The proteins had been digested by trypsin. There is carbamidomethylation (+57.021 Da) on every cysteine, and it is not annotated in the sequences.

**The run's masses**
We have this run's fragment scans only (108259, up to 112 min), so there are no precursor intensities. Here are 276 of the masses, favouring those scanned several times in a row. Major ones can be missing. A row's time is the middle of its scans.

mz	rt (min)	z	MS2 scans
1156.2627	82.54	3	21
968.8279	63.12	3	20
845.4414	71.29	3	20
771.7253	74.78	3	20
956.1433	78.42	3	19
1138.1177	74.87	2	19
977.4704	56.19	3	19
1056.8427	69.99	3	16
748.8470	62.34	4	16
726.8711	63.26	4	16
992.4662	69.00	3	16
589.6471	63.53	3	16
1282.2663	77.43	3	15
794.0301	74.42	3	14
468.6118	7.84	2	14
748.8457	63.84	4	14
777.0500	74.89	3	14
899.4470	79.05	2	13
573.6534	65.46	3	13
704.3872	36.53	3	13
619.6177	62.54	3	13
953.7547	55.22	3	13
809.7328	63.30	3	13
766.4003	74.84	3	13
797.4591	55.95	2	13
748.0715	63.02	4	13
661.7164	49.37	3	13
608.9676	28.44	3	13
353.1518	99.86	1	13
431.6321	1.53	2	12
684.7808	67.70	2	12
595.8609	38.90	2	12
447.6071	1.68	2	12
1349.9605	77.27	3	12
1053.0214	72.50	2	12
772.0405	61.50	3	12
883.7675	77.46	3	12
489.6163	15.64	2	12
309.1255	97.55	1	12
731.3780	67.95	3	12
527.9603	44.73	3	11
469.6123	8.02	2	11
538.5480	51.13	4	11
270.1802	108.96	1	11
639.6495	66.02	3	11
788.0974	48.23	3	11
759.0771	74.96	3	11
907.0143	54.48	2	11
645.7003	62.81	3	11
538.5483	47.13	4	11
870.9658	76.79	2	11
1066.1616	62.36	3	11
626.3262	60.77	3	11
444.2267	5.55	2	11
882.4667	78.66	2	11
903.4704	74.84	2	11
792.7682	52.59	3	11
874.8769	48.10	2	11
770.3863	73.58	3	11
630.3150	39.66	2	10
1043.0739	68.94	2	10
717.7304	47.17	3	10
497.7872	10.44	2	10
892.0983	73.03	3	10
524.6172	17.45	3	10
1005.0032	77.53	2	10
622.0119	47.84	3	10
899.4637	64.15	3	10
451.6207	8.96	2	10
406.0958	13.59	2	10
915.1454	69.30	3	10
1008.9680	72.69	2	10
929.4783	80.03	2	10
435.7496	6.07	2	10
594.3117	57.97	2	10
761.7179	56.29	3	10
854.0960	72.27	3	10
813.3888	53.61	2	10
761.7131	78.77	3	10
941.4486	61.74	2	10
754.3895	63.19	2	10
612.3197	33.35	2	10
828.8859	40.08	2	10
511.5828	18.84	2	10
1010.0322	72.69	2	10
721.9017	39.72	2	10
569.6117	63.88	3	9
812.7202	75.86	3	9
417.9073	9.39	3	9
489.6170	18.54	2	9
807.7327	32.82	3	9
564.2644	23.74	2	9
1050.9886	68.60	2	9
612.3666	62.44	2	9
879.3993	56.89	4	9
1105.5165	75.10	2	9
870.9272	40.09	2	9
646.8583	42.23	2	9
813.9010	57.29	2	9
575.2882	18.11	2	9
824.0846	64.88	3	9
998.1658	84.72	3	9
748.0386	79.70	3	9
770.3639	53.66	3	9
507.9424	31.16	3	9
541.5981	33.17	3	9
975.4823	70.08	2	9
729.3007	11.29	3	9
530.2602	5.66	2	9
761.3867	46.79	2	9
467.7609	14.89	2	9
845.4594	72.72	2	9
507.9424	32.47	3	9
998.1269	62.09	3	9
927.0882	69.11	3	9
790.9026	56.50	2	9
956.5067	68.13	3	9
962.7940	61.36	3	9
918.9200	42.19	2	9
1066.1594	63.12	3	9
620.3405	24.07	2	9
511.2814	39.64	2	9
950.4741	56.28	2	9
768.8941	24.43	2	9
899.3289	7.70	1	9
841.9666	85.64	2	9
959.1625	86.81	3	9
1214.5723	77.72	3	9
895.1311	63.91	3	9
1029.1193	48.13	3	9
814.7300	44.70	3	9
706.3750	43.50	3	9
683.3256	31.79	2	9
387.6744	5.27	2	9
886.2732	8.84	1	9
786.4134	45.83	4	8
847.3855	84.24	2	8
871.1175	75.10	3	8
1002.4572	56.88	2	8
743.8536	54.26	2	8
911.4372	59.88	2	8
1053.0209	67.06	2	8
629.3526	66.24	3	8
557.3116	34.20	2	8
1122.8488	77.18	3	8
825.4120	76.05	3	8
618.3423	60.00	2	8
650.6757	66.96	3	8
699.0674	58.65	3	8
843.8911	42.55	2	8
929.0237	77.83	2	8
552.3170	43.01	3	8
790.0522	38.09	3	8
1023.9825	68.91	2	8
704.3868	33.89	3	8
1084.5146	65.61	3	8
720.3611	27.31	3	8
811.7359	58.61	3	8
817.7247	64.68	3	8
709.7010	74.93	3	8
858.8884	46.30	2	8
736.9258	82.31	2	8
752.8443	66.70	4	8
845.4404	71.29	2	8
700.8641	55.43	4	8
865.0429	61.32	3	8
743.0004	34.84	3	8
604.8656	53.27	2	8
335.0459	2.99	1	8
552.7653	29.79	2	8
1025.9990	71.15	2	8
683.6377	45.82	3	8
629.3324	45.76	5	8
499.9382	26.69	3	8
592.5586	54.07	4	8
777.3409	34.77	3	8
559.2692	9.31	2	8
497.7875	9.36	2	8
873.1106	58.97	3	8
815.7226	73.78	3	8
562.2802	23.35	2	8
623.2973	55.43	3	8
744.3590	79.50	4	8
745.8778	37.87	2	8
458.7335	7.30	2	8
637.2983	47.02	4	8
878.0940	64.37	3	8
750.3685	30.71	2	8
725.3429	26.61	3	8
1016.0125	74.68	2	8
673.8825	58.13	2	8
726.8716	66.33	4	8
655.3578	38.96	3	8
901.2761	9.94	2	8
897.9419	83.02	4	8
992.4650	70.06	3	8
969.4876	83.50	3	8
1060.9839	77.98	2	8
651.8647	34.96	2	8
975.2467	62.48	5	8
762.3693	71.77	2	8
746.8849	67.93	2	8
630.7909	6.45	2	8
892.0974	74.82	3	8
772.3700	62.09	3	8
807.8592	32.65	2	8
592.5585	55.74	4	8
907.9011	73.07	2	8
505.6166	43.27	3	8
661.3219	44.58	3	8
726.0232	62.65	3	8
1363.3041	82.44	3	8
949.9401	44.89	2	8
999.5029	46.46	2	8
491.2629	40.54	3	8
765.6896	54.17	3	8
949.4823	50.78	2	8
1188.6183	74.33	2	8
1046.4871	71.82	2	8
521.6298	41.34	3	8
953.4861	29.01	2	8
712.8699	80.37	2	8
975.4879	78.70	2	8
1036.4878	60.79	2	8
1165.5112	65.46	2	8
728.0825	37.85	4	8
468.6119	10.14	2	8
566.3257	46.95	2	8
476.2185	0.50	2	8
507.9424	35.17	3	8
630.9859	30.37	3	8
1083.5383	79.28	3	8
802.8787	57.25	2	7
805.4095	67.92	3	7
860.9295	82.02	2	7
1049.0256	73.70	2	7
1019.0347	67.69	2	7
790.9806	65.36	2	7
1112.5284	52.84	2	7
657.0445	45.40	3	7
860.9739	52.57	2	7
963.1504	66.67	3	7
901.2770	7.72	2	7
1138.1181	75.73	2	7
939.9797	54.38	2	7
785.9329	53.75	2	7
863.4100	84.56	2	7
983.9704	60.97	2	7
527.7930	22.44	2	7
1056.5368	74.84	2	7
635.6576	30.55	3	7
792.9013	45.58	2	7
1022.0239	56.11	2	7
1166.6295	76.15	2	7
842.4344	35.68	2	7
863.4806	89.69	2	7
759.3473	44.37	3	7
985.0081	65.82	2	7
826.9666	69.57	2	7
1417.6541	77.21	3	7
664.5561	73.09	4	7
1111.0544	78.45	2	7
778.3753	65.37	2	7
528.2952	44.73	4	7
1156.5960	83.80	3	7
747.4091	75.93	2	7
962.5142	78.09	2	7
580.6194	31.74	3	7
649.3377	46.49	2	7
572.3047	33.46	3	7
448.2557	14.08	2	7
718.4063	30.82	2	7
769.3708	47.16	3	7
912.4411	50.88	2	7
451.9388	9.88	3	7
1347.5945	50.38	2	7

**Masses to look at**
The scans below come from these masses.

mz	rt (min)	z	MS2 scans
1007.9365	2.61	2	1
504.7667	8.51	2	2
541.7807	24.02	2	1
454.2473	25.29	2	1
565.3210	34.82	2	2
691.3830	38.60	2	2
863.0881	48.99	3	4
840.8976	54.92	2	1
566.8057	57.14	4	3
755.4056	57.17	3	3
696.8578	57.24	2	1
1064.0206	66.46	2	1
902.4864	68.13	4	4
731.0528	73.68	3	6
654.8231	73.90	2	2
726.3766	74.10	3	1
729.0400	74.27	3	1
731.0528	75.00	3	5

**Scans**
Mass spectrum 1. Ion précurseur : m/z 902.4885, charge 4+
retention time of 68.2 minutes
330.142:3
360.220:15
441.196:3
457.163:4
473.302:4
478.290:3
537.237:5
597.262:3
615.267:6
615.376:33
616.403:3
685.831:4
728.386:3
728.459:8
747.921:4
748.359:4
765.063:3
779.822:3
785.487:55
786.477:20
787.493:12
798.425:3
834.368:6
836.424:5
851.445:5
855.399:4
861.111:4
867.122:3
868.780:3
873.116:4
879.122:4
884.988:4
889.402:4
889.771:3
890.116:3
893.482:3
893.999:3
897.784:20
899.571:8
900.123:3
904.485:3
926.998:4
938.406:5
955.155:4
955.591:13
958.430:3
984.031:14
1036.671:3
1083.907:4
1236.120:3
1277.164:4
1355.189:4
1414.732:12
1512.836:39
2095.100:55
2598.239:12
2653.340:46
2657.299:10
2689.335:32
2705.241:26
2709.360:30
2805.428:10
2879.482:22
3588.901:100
Match: AMIEDAEQKGVLKPGATIIEPTSGNTGIGLAAIAAAK
Conf.: 0.90
Fragment assignments: 360.220 (y4); 473.302 (y5); 615.376 (y7); 728.459 (y8); 747.921 (y17-H2O++); 765.063 (b22+++); 785.487 (y9); 926.998 (b18++); 955.591 (y11); 1355.189 (b27++); 1512.836 (y17); 2095.100 (b20); 2709.360 (b27); 2805.428 (b28-NH3); 2879.482 (b29)

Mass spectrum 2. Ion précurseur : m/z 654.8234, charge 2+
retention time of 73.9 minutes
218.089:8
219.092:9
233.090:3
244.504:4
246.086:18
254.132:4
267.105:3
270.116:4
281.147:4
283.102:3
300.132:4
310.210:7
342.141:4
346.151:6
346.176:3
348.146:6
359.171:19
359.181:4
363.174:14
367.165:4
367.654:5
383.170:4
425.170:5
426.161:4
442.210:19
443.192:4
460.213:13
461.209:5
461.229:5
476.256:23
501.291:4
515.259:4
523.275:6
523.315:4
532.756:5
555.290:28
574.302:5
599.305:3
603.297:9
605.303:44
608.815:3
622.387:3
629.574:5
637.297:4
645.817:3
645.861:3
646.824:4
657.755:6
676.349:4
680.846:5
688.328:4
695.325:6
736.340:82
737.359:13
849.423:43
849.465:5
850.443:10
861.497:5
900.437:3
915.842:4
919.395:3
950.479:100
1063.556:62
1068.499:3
Match: NMITIMEIMGR
Conf.: 0.99
Fragment assignments: 246.086 (b2); 342.141 (b3-NH3); 346.151 (y3-NH3); 346.176 (int(MIT)); 359.171 (b3); 363.174 (y3); 442.210 (b4-H2O); 443.192 (b4-NH3); 460.213 (b4); 476.256 (y4); 523.275 (y9-H2O++); 555.290 (b5-H2O); 605.303 (y5); 645.817 (p-H2O++); 736.340 (y6); 849.423 (y7); 950.479 (y8); 1063.556 (y9)

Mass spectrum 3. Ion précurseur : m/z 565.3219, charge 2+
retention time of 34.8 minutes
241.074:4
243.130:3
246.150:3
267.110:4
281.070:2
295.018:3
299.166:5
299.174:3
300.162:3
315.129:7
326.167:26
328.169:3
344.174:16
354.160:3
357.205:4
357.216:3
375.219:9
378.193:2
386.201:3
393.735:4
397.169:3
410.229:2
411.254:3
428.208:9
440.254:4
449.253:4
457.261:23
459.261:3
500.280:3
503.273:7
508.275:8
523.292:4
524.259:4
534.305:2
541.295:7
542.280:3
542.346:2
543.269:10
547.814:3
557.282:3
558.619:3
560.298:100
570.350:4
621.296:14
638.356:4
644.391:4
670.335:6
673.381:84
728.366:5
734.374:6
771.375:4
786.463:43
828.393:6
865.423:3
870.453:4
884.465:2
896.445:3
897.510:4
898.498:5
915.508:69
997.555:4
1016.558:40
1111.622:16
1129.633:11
Match: LTELLGQEVK
Conf.: 0.99
Fragment assignments: 243.130 (int(EL)); 299.166 (int(LGQ)); 315.129 (int(GQE)); 326.167 (b3-H2O); 344.174 (b3); 375.219 (y3); 393.735 (y7++); 428.208 (int(LGQE)); 449.253 (y8-H2O++); 457.261 (b4); 503.273 (y4); 543.269 (y5-NH3); 560.298 (y5); 673.381 (y6); 786.463 (y7); 884.465 (b8); 915.508 (y8); 1016.558 (y9); 1129.633 (p)

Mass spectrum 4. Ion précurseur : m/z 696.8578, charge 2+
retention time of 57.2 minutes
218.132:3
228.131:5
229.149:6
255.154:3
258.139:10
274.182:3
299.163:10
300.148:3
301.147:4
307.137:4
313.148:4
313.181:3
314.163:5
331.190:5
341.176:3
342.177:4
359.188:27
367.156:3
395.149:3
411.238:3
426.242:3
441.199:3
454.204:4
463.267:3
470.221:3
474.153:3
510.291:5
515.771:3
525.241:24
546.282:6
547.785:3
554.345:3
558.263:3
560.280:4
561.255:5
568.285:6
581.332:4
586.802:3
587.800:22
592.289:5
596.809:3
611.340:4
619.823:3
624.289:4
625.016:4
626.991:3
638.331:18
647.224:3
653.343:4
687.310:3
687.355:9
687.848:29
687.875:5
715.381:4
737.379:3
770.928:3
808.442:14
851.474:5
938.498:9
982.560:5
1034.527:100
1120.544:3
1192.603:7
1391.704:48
Match: SLGTPEGLIAFCK
Conf.: 0.99
Fragment assignments: 258.139 (b3); 307.137 (y2); 341.176 (b4-H2O); 359.188 (b4); 454.204 (y3); 510.291 (int(PEGLI)); 525.241 (y4); 568.285 (y10++); 587.800 (y11-H2O++); 596.809 (y11++); 624.289 (b7-H2O); 638.331 (y5); 653.343 (y12++); 687.848 (p-H2O++); 737.379 (b8-H2O); 808.442 (y7); 1034.527 (y9); 1192.603 (y11)

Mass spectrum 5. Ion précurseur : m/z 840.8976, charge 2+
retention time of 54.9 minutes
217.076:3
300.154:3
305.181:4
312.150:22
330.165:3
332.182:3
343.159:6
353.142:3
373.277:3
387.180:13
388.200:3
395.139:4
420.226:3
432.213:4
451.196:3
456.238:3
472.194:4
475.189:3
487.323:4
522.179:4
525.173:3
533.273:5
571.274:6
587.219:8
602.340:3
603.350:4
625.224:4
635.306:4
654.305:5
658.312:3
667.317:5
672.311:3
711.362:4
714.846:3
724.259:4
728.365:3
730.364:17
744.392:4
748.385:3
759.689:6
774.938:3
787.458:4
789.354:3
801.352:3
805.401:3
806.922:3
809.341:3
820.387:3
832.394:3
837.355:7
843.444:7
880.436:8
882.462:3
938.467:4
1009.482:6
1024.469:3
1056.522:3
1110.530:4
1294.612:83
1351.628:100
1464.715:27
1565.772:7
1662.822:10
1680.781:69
Match: DTIGPSTEDYDNLLK
Conf.: 0.99
Fragment assignments: 312.150 (b3-H2O); 330.165 (b3); 343.159 (int(DNL)); 373.277 (y3); 387.180 (b4); 432.213 (y7-NH3++); 487.323 (y4); 571.274 (b6); 602.340 (y5); 654.305 (b7-H2O); 667.317 (y12-H2O++); 672.311 (b7); 748.385 (y6-NH3); 801.352 (b8); 832.394 (p-NH3++); 880.436 (y7); 1009.482 (y8); 1110.530 (y9); 1294.612 (y11); 1351.628 (y12); 1464.715 (y13); 1565.772 (y14); 1680.781 (p)

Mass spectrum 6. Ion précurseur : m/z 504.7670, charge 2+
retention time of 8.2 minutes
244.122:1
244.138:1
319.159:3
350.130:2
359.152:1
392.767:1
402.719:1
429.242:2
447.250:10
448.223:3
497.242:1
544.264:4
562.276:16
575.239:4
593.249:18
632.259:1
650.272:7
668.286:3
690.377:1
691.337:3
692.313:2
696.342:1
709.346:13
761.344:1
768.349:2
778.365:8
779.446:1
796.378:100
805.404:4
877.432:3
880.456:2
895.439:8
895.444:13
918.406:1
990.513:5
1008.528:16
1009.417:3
Match: LVSFDKDGK
Conf.: 0.99
Fragment assignments: 319.159 (y3); 350.130 (int(SFD)); 359.152 (int(DKD)); 429.242 (b4-H2O); 447.250 (y4); 448.223 (y8++); 544.264 (y5-H2O); 562.276 (b5); 690.377 (b6); 691.337 (y6-H2O); 692.313 (y6-NH3); 709.346 (y6); 778.365 (y7-H2O); 796.378 (y7); 805.404 (b7); 877.432 (y8-H2O); 895.444 (y8); 1008.528 (p)

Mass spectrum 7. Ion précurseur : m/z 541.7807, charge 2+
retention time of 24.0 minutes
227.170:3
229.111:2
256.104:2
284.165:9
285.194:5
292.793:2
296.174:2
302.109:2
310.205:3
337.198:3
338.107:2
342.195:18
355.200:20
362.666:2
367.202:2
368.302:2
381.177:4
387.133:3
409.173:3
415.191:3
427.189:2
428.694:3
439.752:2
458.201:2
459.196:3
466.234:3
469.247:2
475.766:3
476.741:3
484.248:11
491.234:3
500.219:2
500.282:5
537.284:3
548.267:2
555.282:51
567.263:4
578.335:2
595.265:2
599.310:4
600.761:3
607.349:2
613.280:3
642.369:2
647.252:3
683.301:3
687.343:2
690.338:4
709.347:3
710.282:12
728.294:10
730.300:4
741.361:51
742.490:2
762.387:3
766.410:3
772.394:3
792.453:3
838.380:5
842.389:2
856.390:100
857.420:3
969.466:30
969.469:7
Match: LLDWAEAHK
Conf.: 0.99
Fragment assignments: 227.170 (b2); 284.165 (y2); 302.109 (int(DW)); 342.195 (b3); 355.200 (y3); 362.666 (y6-NH3++); 415.191 (int(LDW)); 428.694 (y7++); 458.201 (int(WAEA)); 466.234 (y4-H2O); 484.248 (y4); 537.284 (y5-H2O); 555.282 (y5); 599.310 (b5); 741.361 (y6); 838.380 (y7-H2O); 856.390 (y7); 969.469 (y8)

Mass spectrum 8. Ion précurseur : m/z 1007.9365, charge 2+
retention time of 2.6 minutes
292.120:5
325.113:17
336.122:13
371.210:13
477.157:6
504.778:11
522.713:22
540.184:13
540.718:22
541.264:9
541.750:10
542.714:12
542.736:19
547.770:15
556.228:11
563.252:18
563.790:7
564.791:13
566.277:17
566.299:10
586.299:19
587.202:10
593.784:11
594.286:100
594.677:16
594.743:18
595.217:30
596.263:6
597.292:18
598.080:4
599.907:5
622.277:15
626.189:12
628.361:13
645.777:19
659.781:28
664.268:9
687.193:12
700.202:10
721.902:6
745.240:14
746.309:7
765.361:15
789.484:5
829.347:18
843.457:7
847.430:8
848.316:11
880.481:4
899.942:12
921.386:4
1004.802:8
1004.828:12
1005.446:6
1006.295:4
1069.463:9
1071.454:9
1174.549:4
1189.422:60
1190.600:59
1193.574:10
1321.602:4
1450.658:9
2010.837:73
Match: no reliable match

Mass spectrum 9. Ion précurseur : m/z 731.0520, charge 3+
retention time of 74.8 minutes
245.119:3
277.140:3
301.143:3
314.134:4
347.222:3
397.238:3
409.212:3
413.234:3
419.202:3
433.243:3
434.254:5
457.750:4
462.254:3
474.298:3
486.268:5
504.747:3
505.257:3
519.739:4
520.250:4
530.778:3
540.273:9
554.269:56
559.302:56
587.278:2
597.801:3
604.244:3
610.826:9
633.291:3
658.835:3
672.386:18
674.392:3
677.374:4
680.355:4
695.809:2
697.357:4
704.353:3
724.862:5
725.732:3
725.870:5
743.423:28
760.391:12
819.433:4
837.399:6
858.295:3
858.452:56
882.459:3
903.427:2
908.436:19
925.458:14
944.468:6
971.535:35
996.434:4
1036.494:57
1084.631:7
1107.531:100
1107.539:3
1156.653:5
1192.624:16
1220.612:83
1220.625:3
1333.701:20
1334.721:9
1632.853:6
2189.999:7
Match: unidentified

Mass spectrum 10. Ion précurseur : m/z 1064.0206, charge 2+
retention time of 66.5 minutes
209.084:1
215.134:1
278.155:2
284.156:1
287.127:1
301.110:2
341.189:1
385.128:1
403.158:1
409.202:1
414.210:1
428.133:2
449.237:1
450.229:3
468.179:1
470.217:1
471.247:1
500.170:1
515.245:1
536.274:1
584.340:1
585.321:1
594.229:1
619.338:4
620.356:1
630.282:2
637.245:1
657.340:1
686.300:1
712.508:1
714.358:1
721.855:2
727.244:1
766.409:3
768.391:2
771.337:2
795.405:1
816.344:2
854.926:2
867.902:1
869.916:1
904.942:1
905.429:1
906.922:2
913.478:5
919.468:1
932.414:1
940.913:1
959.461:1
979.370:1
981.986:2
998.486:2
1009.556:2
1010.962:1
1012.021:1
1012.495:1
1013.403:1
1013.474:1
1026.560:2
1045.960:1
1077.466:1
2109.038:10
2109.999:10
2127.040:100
Match: ANTDLNGENTAIFFGLSGTGK
Conf.: 0.90
Fragment assignments: 449.237 (y5); 515.245 (b5); 619.338 (y7); 766.409 (y8); 854.926 (y17-NH3++); 913.478 (y9); 1026.560 (y10); 2127.040 (p)

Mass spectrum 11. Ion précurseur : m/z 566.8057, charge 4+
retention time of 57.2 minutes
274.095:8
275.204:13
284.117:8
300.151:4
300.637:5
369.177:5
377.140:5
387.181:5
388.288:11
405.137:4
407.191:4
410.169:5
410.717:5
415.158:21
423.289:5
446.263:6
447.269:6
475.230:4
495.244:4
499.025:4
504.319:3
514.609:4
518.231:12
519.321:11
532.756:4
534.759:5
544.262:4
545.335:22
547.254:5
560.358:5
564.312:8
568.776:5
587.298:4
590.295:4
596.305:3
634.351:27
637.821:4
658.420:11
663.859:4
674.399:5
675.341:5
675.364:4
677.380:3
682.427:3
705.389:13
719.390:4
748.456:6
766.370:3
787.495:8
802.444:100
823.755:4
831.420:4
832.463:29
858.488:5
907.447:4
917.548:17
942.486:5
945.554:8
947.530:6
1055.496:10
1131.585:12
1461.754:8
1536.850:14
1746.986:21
Match: LTGDMPLVLHGGTGIPADMIKK
Conf.: 0.99
Fragment assignments: 275.204 (y2); 369.177 (b4-H2O); 387.181 (b4); 388.288 (y3); 405.137 (int(TGDM)); 415.158 (int(PADM)); 423.289 (int(PLVL)); 518.231 (b5); 519.321 (y4); 587.298 (b12-H2O++); 596.305 (b12++); 634.351 (y5); 637.821 (b13-H2O++); 675.341 (b14++); 705.389 (y6); 719.390 (y14++); 802.444 (y7); 1536.850 (y15); 1746.986 (y17)

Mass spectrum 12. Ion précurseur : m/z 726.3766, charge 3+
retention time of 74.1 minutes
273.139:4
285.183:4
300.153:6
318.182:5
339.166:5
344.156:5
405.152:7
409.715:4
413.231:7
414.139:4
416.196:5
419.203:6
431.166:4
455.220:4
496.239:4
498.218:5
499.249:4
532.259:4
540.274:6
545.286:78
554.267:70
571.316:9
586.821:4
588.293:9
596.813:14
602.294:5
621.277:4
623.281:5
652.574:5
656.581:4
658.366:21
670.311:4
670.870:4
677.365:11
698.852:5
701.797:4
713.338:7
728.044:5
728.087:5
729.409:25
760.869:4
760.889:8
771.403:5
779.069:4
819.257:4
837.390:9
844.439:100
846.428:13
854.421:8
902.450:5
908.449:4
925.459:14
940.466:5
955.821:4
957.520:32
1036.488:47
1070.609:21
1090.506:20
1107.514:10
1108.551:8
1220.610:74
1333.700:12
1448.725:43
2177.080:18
Match: LYRPFCAQALIDAIPDSVK
Conf.: 0.99
Fragment assignments: 300.153 (int(IDA)); 419.203 (b6++); 431.166 (int(CAQA)); 545.286 (y5); 554.267 (b9++); 571.316 (y11++); 602.294 (b10-NH3++); 658.366 (y6); 670.870 (y13++); 677.365 (b5); 729.409 (y7); 837.390 (b6); 844.439 (y8); 908.449 (b7); 957.520 (y9); 1036.488 (b8); 1070.609 (y10); 1090.506 (b9-NH3); 1107.514 (b9); 1220.610 (b10); 1333.700 (b11); 1448.725 (b12)

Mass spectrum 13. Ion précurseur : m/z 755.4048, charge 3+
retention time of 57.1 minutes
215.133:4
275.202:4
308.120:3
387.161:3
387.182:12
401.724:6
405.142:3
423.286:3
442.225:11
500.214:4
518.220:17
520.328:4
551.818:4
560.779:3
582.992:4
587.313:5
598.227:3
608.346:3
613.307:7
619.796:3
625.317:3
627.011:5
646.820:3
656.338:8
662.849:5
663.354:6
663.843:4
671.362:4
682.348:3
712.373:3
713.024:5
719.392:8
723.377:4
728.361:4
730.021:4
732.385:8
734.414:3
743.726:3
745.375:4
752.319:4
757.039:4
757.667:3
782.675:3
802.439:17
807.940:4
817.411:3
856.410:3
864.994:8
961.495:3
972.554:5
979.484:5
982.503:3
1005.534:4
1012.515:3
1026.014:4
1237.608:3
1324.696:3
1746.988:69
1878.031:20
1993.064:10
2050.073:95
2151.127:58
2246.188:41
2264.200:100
Same neutral mass as scan 11, at another charge and at about the same time. Recurring here: scan 11's b4, b5, y2, y7, y14++ and y17.
Match: LTGDMPLVLHGGTGIPADMIKK
Conf.: 0.90
Fragment assignments: 275.202 (y2); 387.182 (b4); 401.724 (y7++); 405.142 (int(TGDM)); 500.214 (b5-H2O); 518.220 (b5); 587.313 (b12-H2O++); 646.820 (b13++); 656.338 (int(PADMIK)); 662.849 (y13++); 663.354 (y13++ 13C); 719.392 (y14++); 728.361 (b7); 802.439 (y7); 864.994 (y17-H2O++); 972.554 (y9); 1324.696 (y13); 1746.988 (y17); 1878.031 (y18); 1993.064 (y19); 2050.073 (y20); 2151.127 (y21); 2264.200 (p)

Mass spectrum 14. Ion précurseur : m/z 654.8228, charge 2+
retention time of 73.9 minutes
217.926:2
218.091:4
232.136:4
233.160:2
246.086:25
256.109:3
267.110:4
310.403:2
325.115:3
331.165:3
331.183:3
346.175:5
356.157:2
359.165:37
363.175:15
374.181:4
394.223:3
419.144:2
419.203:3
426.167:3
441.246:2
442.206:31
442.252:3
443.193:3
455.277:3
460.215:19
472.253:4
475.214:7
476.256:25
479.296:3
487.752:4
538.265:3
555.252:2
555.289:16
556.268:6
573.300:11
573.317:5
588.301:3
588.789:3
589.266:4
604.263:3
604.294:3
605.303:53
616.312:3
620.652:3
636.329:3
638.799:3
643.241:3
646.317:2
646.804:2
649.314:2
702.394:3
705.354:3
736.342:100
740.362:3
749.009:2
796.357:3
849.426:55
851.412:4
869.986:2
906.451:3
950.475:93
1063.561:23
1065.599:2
The same precursor as scan 2 and at about the same time. Recurring here: scan 2's b4, y3, y4, y5, y6, y7, y8 and y9.
Match: NMITIMEIMGR
Conf.: 0.99
Fragment assignments: 218.091 (a2); 232.136 (y2); 246.086 (b2); 331.183 (a3); 346.175 (int(MIT)); 359.165 (b3); 363.175 (y3); 442.206 (b4-H2O); 443.193 (b4-NH3); 460.215 (b4); 475.214 (int(TIME)); 476.256 (y4); 555.289 (b5-H2O); 556.268 (b5-NH3); 573.300 (b5); 588.789 (y10-H2O++); 605.303 (y5); 646.317 (p-NH3++); 736.342 (y6); 849.426 (y7); 950.475 (y8); 1063.561 (y9)

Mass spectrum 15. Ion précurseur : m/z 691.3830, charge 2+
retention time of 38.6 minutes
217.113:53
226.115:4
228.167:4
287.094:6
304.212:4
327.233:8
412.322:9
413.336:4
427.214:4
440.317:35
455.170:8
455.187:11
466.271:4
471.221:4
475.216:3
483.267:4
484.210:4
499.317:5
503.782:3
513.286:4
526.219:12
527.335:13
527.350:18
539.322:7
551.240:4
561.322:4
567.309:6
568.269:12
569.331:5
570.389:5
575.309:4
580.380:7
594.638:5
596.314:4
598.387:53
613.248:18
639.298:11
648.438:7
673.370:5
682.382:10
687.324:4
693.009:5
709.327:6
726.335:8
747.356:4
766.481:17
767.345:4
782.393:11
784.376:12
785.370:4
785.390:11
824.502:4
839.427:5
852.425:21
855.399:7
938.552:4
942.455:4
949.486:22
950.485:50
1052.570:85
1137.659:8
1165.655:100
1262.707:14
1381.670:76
Match: KVVISAPAGNDLPT
Conf.: 0.99
Fragment assignments: 217.113 (y2); 226.115 (int(PAG)); 228.167 (b2); 287.094 (int(GND)); 327.233 (b3); 412.322 (a4); 427.214 (y4-H2O); 440.317 (b4); 455.187 (int(PAGND)); 527.350 (b5); 568.269 (int(PAGNDL)); 570.389 (a6); 580.380 (b6-H2O); 598.387 (b6); 682.382 (p-H2O++); 687.324 (y7); 766.481 (b8); 767.345 (y8-NH3); 784.376 (y8); 855.399 (y9); 942.455 (y10); 1052.570 (b11); 1137.659 (a12); 1165.655 (b12); 1262.707 (b13)

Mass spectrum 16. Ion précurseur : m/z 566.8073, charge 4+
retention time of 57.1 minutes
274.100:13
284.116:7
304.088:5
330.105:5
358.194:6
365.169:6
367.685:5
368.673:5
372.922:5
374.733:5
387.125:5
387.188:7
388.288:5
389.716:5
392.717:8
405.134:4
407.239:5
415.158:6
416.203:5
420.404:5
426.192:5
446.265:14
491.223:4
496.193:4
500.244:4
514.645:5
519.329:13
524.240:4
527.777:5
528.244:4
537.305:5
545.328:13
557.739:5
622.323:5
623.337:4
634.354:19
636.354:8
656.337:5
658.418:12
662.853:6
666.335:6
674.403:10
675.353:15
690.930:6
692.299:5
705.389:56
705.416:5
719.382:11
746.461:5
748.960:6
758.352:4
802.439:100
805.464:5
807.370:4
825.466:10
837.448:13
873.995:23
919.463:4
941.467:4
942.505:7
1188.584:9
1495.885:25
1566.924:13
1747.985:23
Same precursor as scan 11 and at about the same time. Shared peaks include that scan's b4, b14++, y3, y4, y5, y6, y7 and y14++.
Match: LTGDMPLVLHGGTGIPADMIKK
Conf.: 0.99
Fragment assignments: 274.100 (int(TGD)); 387.188 (b4); 388.288 (y3); 392.717 (y7-H2O++); 407.239 (int(VLHG)); 519.329 (y4); 528.244 (int(PADMI)); 537.305 (y10++); 634.354 (y5); 656.337 (int(PADMIK)); 662.853 (y13++); 666.335 (b14-H2O++); 675.353 (b14++); 705.389 (y6); 719.382 (y14++); 802.439 (y7); 825.466 (y16++); 873.995 (y17++)

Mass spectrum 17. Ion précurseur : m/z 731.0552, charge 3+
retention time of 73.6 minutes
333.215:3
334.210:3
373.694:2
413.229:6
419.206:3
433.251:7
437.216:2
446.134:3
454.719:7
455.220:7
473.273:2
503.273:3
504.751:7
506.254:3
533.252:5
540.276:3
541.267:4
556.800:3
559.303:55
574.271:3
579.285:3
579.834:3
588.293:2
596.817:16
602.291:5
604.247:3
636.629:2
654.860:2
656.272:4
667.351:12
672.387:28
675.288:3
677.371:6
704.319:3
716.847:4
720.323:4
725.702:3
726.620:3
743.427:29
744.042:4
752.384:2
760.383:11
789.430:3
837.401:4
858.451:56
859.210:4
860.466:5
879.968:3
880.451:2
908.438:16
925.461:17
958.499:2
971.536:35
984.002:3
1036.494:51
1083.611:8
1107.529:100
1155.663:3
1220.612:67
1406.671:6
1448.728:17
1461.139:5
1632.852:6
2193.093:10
Match: no confident match

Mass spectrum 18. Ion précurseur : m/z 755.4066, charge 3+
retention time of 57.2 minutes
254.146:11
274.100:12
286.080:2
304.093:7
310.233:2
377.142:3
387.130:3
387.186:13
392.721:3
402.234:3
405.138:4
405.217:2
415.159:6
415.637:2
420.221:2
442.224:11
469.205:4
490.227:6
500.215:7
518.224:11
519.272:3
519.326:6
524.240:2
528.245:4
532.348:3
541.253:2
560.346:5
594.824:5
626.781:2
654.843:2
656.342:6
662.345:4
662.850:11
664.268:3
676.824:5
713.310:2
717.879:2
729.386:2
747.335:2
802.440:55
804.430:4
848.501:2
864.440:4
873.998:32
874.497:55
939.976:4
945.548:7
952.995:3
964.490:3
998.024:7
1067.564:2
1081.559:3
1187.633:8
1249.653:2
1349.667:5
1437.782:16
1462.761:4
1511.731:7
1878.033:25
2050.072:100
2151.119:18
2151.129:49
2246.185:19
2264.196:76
The same neutral mass as scan 16, at another charge and at about the same time. The peaks in common include scan 16's b4, y4, y7, y13++ and y17++.
Match: LTGDMPLVLHGGTGIPADMIKK
Conf.: 0.90
Fragment assignments: 254.146 (b3-H2O); 274.100 (int(TGD)); 304.093 (int(GDM)); 387.186 (b4); 392.721 (y7-H2O++); 405.138 (int(TGDM)); 415.159 (int(PADM)); 490.227 (a5); 500.215 (b5-H2O); 518.224 (b5); 519.326 (y4); 528.245 (int(PADMI)); 656.342 (int(PADMIK)); 662.850 (y13++); 802.440 (y7); 864.440 (b18-H2O++); 873.998 (y17++); 874.497 (y17++ 13C); 1067.564 (y21-NH3++); 1187.633 (y12); 1349.667 (b14); 1437.782 (y14); 1462.761 (b15); 1878.033 (y18); 2050.072 (y20); 2151.129 (y21); 2264.196 (p)

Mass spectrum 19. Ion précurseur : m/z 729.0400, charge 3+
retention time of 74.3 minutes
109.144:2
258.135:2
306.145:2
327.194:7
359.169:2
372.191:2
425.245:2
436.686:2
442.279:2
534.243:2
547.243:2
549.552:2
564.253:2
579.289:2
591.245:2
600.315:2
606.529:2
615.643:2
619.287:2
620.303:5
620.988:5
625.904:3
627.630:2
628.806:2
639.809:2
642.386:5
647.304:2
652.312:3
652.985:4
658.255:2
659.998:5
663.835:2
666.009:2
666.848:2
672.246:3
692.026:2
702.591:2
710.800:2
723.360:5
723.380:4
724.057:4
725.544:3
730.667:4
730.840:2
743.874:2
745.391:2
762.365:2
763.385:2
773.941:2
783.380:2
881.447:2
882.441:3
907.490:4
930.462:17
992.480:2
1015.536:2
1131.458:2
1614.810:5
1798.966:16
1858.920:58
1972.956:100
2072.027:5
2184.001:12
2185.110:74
Match: LVNPFENNNHVLWQFVSK
Conf.: 0.90
Fragment assignments: 359.169 (int(NPF)); 639.809 (b11++); 723.360 (p-NH3+++); 881.447 (y14++); 907.490 (y7); 1614.810 (y13); 1858.920 (y15); 1972.956 (y16); 2072.027 (y17); 2185.110 (p)

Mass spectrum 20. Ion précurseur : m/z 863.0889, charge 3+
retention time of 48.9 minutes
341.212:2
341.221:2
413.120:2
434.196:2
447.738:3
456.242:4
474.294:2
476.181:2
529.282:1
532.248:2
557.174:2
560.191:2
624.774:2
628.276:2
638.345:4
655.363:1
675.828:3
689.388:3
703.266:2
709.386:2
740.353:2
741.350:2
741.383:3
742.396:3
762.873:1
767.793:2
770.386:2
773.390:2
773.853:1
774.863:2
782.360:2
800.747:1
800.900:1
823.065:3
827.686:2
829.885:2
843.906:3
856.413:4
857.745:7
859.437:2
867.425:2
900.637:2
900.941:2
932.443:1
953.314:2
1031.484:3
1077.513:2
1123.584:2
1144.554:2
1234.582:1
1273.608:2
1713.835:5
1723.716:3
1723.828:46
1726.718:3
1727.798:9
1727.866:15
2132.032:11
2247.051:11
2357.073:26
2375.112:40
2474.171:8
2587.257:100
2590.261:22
Match: IVQDADFIYREEVDNAAAEYKK
Conf.: 0.90
Fragment assignments: 341.221 (b3); 447.738 (y8++); 456.242 (b4); 638.345 (y5); 675.828 (b11++); 709.386 (y6); 740.353 (b12++); 2132.032 (y18); 2247.051 (y19); 2357.073 (y20-H2O); 2375.112 (y20); 2474.171 (y21); 2587.257 (p)

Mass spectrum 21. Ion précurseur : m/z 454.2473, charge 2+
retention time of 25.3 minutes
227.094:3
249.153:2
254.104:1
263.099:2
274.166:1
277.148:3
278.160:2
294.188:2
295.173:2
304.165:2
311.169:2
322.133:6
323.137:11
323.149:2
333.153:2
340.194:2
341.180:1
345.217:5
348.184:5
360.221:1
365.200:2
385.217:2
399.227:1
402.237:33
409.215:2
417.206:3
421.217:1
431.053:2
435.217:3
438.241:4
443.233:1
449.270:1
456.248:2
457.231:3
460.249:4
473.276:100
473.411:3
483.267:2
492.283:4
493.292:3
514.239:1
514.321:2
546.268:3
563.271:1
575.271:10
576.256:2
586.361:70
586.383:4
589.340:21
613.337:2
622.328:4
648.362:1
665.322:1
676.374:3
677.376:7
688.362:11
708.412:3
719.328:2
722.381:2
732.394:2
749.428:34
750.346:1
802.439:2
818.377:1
Match: SAYLAGLGR
Conf.: 0.95
Fragment assignments: 322.133 (b3); 345.217 (y3); 348.184 (int(AYL)); 385.217 (y4-NH3); 402.237 (y4); 417.206 (b4-H2O); 435.217 (b4); 456.248 (y5-NH3); 473.276 (y5); 563.271 (b6); 586.361 (y6); 648.362 (a7); 676.374 (b7); 732.394 (y7-NH3); 749.428 (y7)

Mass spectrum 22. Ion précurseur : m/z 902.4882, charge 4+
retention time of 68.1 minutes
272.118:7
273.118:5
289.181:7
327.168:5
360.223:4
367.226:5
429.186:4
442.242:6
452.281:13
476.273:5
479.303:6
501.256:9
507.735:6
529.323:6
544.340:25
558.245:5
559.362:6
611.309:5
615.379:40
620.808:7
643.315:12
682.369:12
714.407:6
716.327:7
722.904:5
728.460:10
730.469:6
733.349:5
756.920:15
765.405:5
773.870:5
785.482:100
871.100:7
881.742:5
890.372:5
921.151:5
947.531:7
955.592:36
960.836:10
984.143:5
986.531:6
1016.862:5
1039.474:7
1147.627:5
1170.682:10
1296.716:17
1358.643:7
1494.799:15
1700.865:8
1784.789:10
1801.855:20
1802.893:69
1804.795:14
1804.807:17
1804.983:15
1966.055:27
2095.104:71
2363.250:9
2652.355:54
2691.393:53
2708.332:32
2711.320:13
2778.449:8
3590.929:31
The same precursor as scan 1 and at about the same time. Recurring here: that scan's b20, y4, y7, y8, y9 and y11.
Match: AMIEDAEQKGVLKPGATIIEPTSGNTGIGLAAIAAAK
Conf.: 0.90
Fragment assignments: 273.118 (int(GNT)); 289.181 (y3); 360.223 (y4); 544.340 (y6); 558.245 (int(PTSGNT)); 615.379 (y7); 643.315 (b12++); 728.460 (y8); 756.920 (y17++); 785.482 (y9); 955.592 (y11); 1170.682 (y13); 1296.716 (y15-H2O); 1494.799 (y17-H2O); 1966.055 (b19); 2095.104 (b20); 2652.355 (b26); 2691.393 (b27-H2O)

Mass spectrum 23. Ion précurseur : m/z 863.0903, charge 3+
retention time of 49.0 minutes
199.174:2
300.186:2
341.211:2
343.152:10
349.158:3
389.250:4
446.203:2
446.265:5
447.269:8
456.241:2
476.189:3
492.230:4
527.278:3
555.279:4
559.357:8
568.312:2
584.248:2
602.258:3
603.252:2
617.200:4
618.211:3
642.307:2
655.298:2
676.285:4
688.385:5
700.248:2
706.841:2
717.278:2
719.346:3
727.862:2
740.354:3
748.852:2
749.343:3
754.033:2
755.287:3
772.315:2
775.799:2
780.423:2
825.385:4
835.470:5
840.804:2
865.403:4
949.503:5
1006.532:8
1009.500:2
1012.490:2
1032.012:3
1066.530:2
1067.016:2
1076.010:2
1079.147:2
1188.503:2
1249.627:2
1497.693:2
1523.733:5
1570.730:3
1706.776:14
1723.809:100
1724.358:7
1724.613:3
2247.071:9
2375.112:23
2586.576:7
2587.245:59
The same precursor as scan 20 and at about the same time. The peaks in common include that scan's b4, b12++, y19 and y20.
Match: IVQDADFIYREEVDNAAAEYKK
Conf.: 0.90
Fragment assignments: 456.241 (b4); 527.278 (b5); 642.307 (b6); 740.354 (b12++); 780.423 (y7); 1009.500 (y9); 1066.530 (y18++); 2247.071 (y19); 2375.112 (y20); 2587.245 (p)

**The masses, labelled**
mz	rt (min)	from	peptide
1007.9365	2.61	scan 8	no label
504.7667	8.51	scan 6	LVSFDKDGK
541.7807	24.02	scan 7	LLDWAEAHK
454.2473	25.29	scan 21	SAYLAGLGR
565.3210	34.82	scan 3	LTELLGQEVK
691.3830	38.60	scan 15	KVVISAPAGNDLPT
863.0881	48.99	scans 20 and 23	IVQDADFIYREEVDNAAAEYKK
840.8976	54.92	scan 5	DTIGPSTEDYDNLLK
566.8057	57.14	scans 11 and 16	LTGDMPLVLHGGTGIPADMIKK
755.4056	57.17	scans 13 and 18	LTGDMPLVLHGGTGIPADMIKK
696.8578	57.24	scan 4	SLGTPEGLIAFCK
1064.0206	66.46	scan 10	ANTDLNGENTAIFFGLSGTGK
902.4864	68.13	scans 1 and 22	AMIEDAEQKGVLKPGATIIEPTSGNTGIGLAAIAAAK
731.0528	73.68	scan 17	no label
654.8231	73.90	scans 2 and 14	NMITIMEIMGR
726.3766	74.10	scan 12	LYRPFCAQALIDAIPDSVK
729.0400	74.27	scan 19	LVNPFENNNHVLWQFVSK
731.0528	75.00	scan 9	no label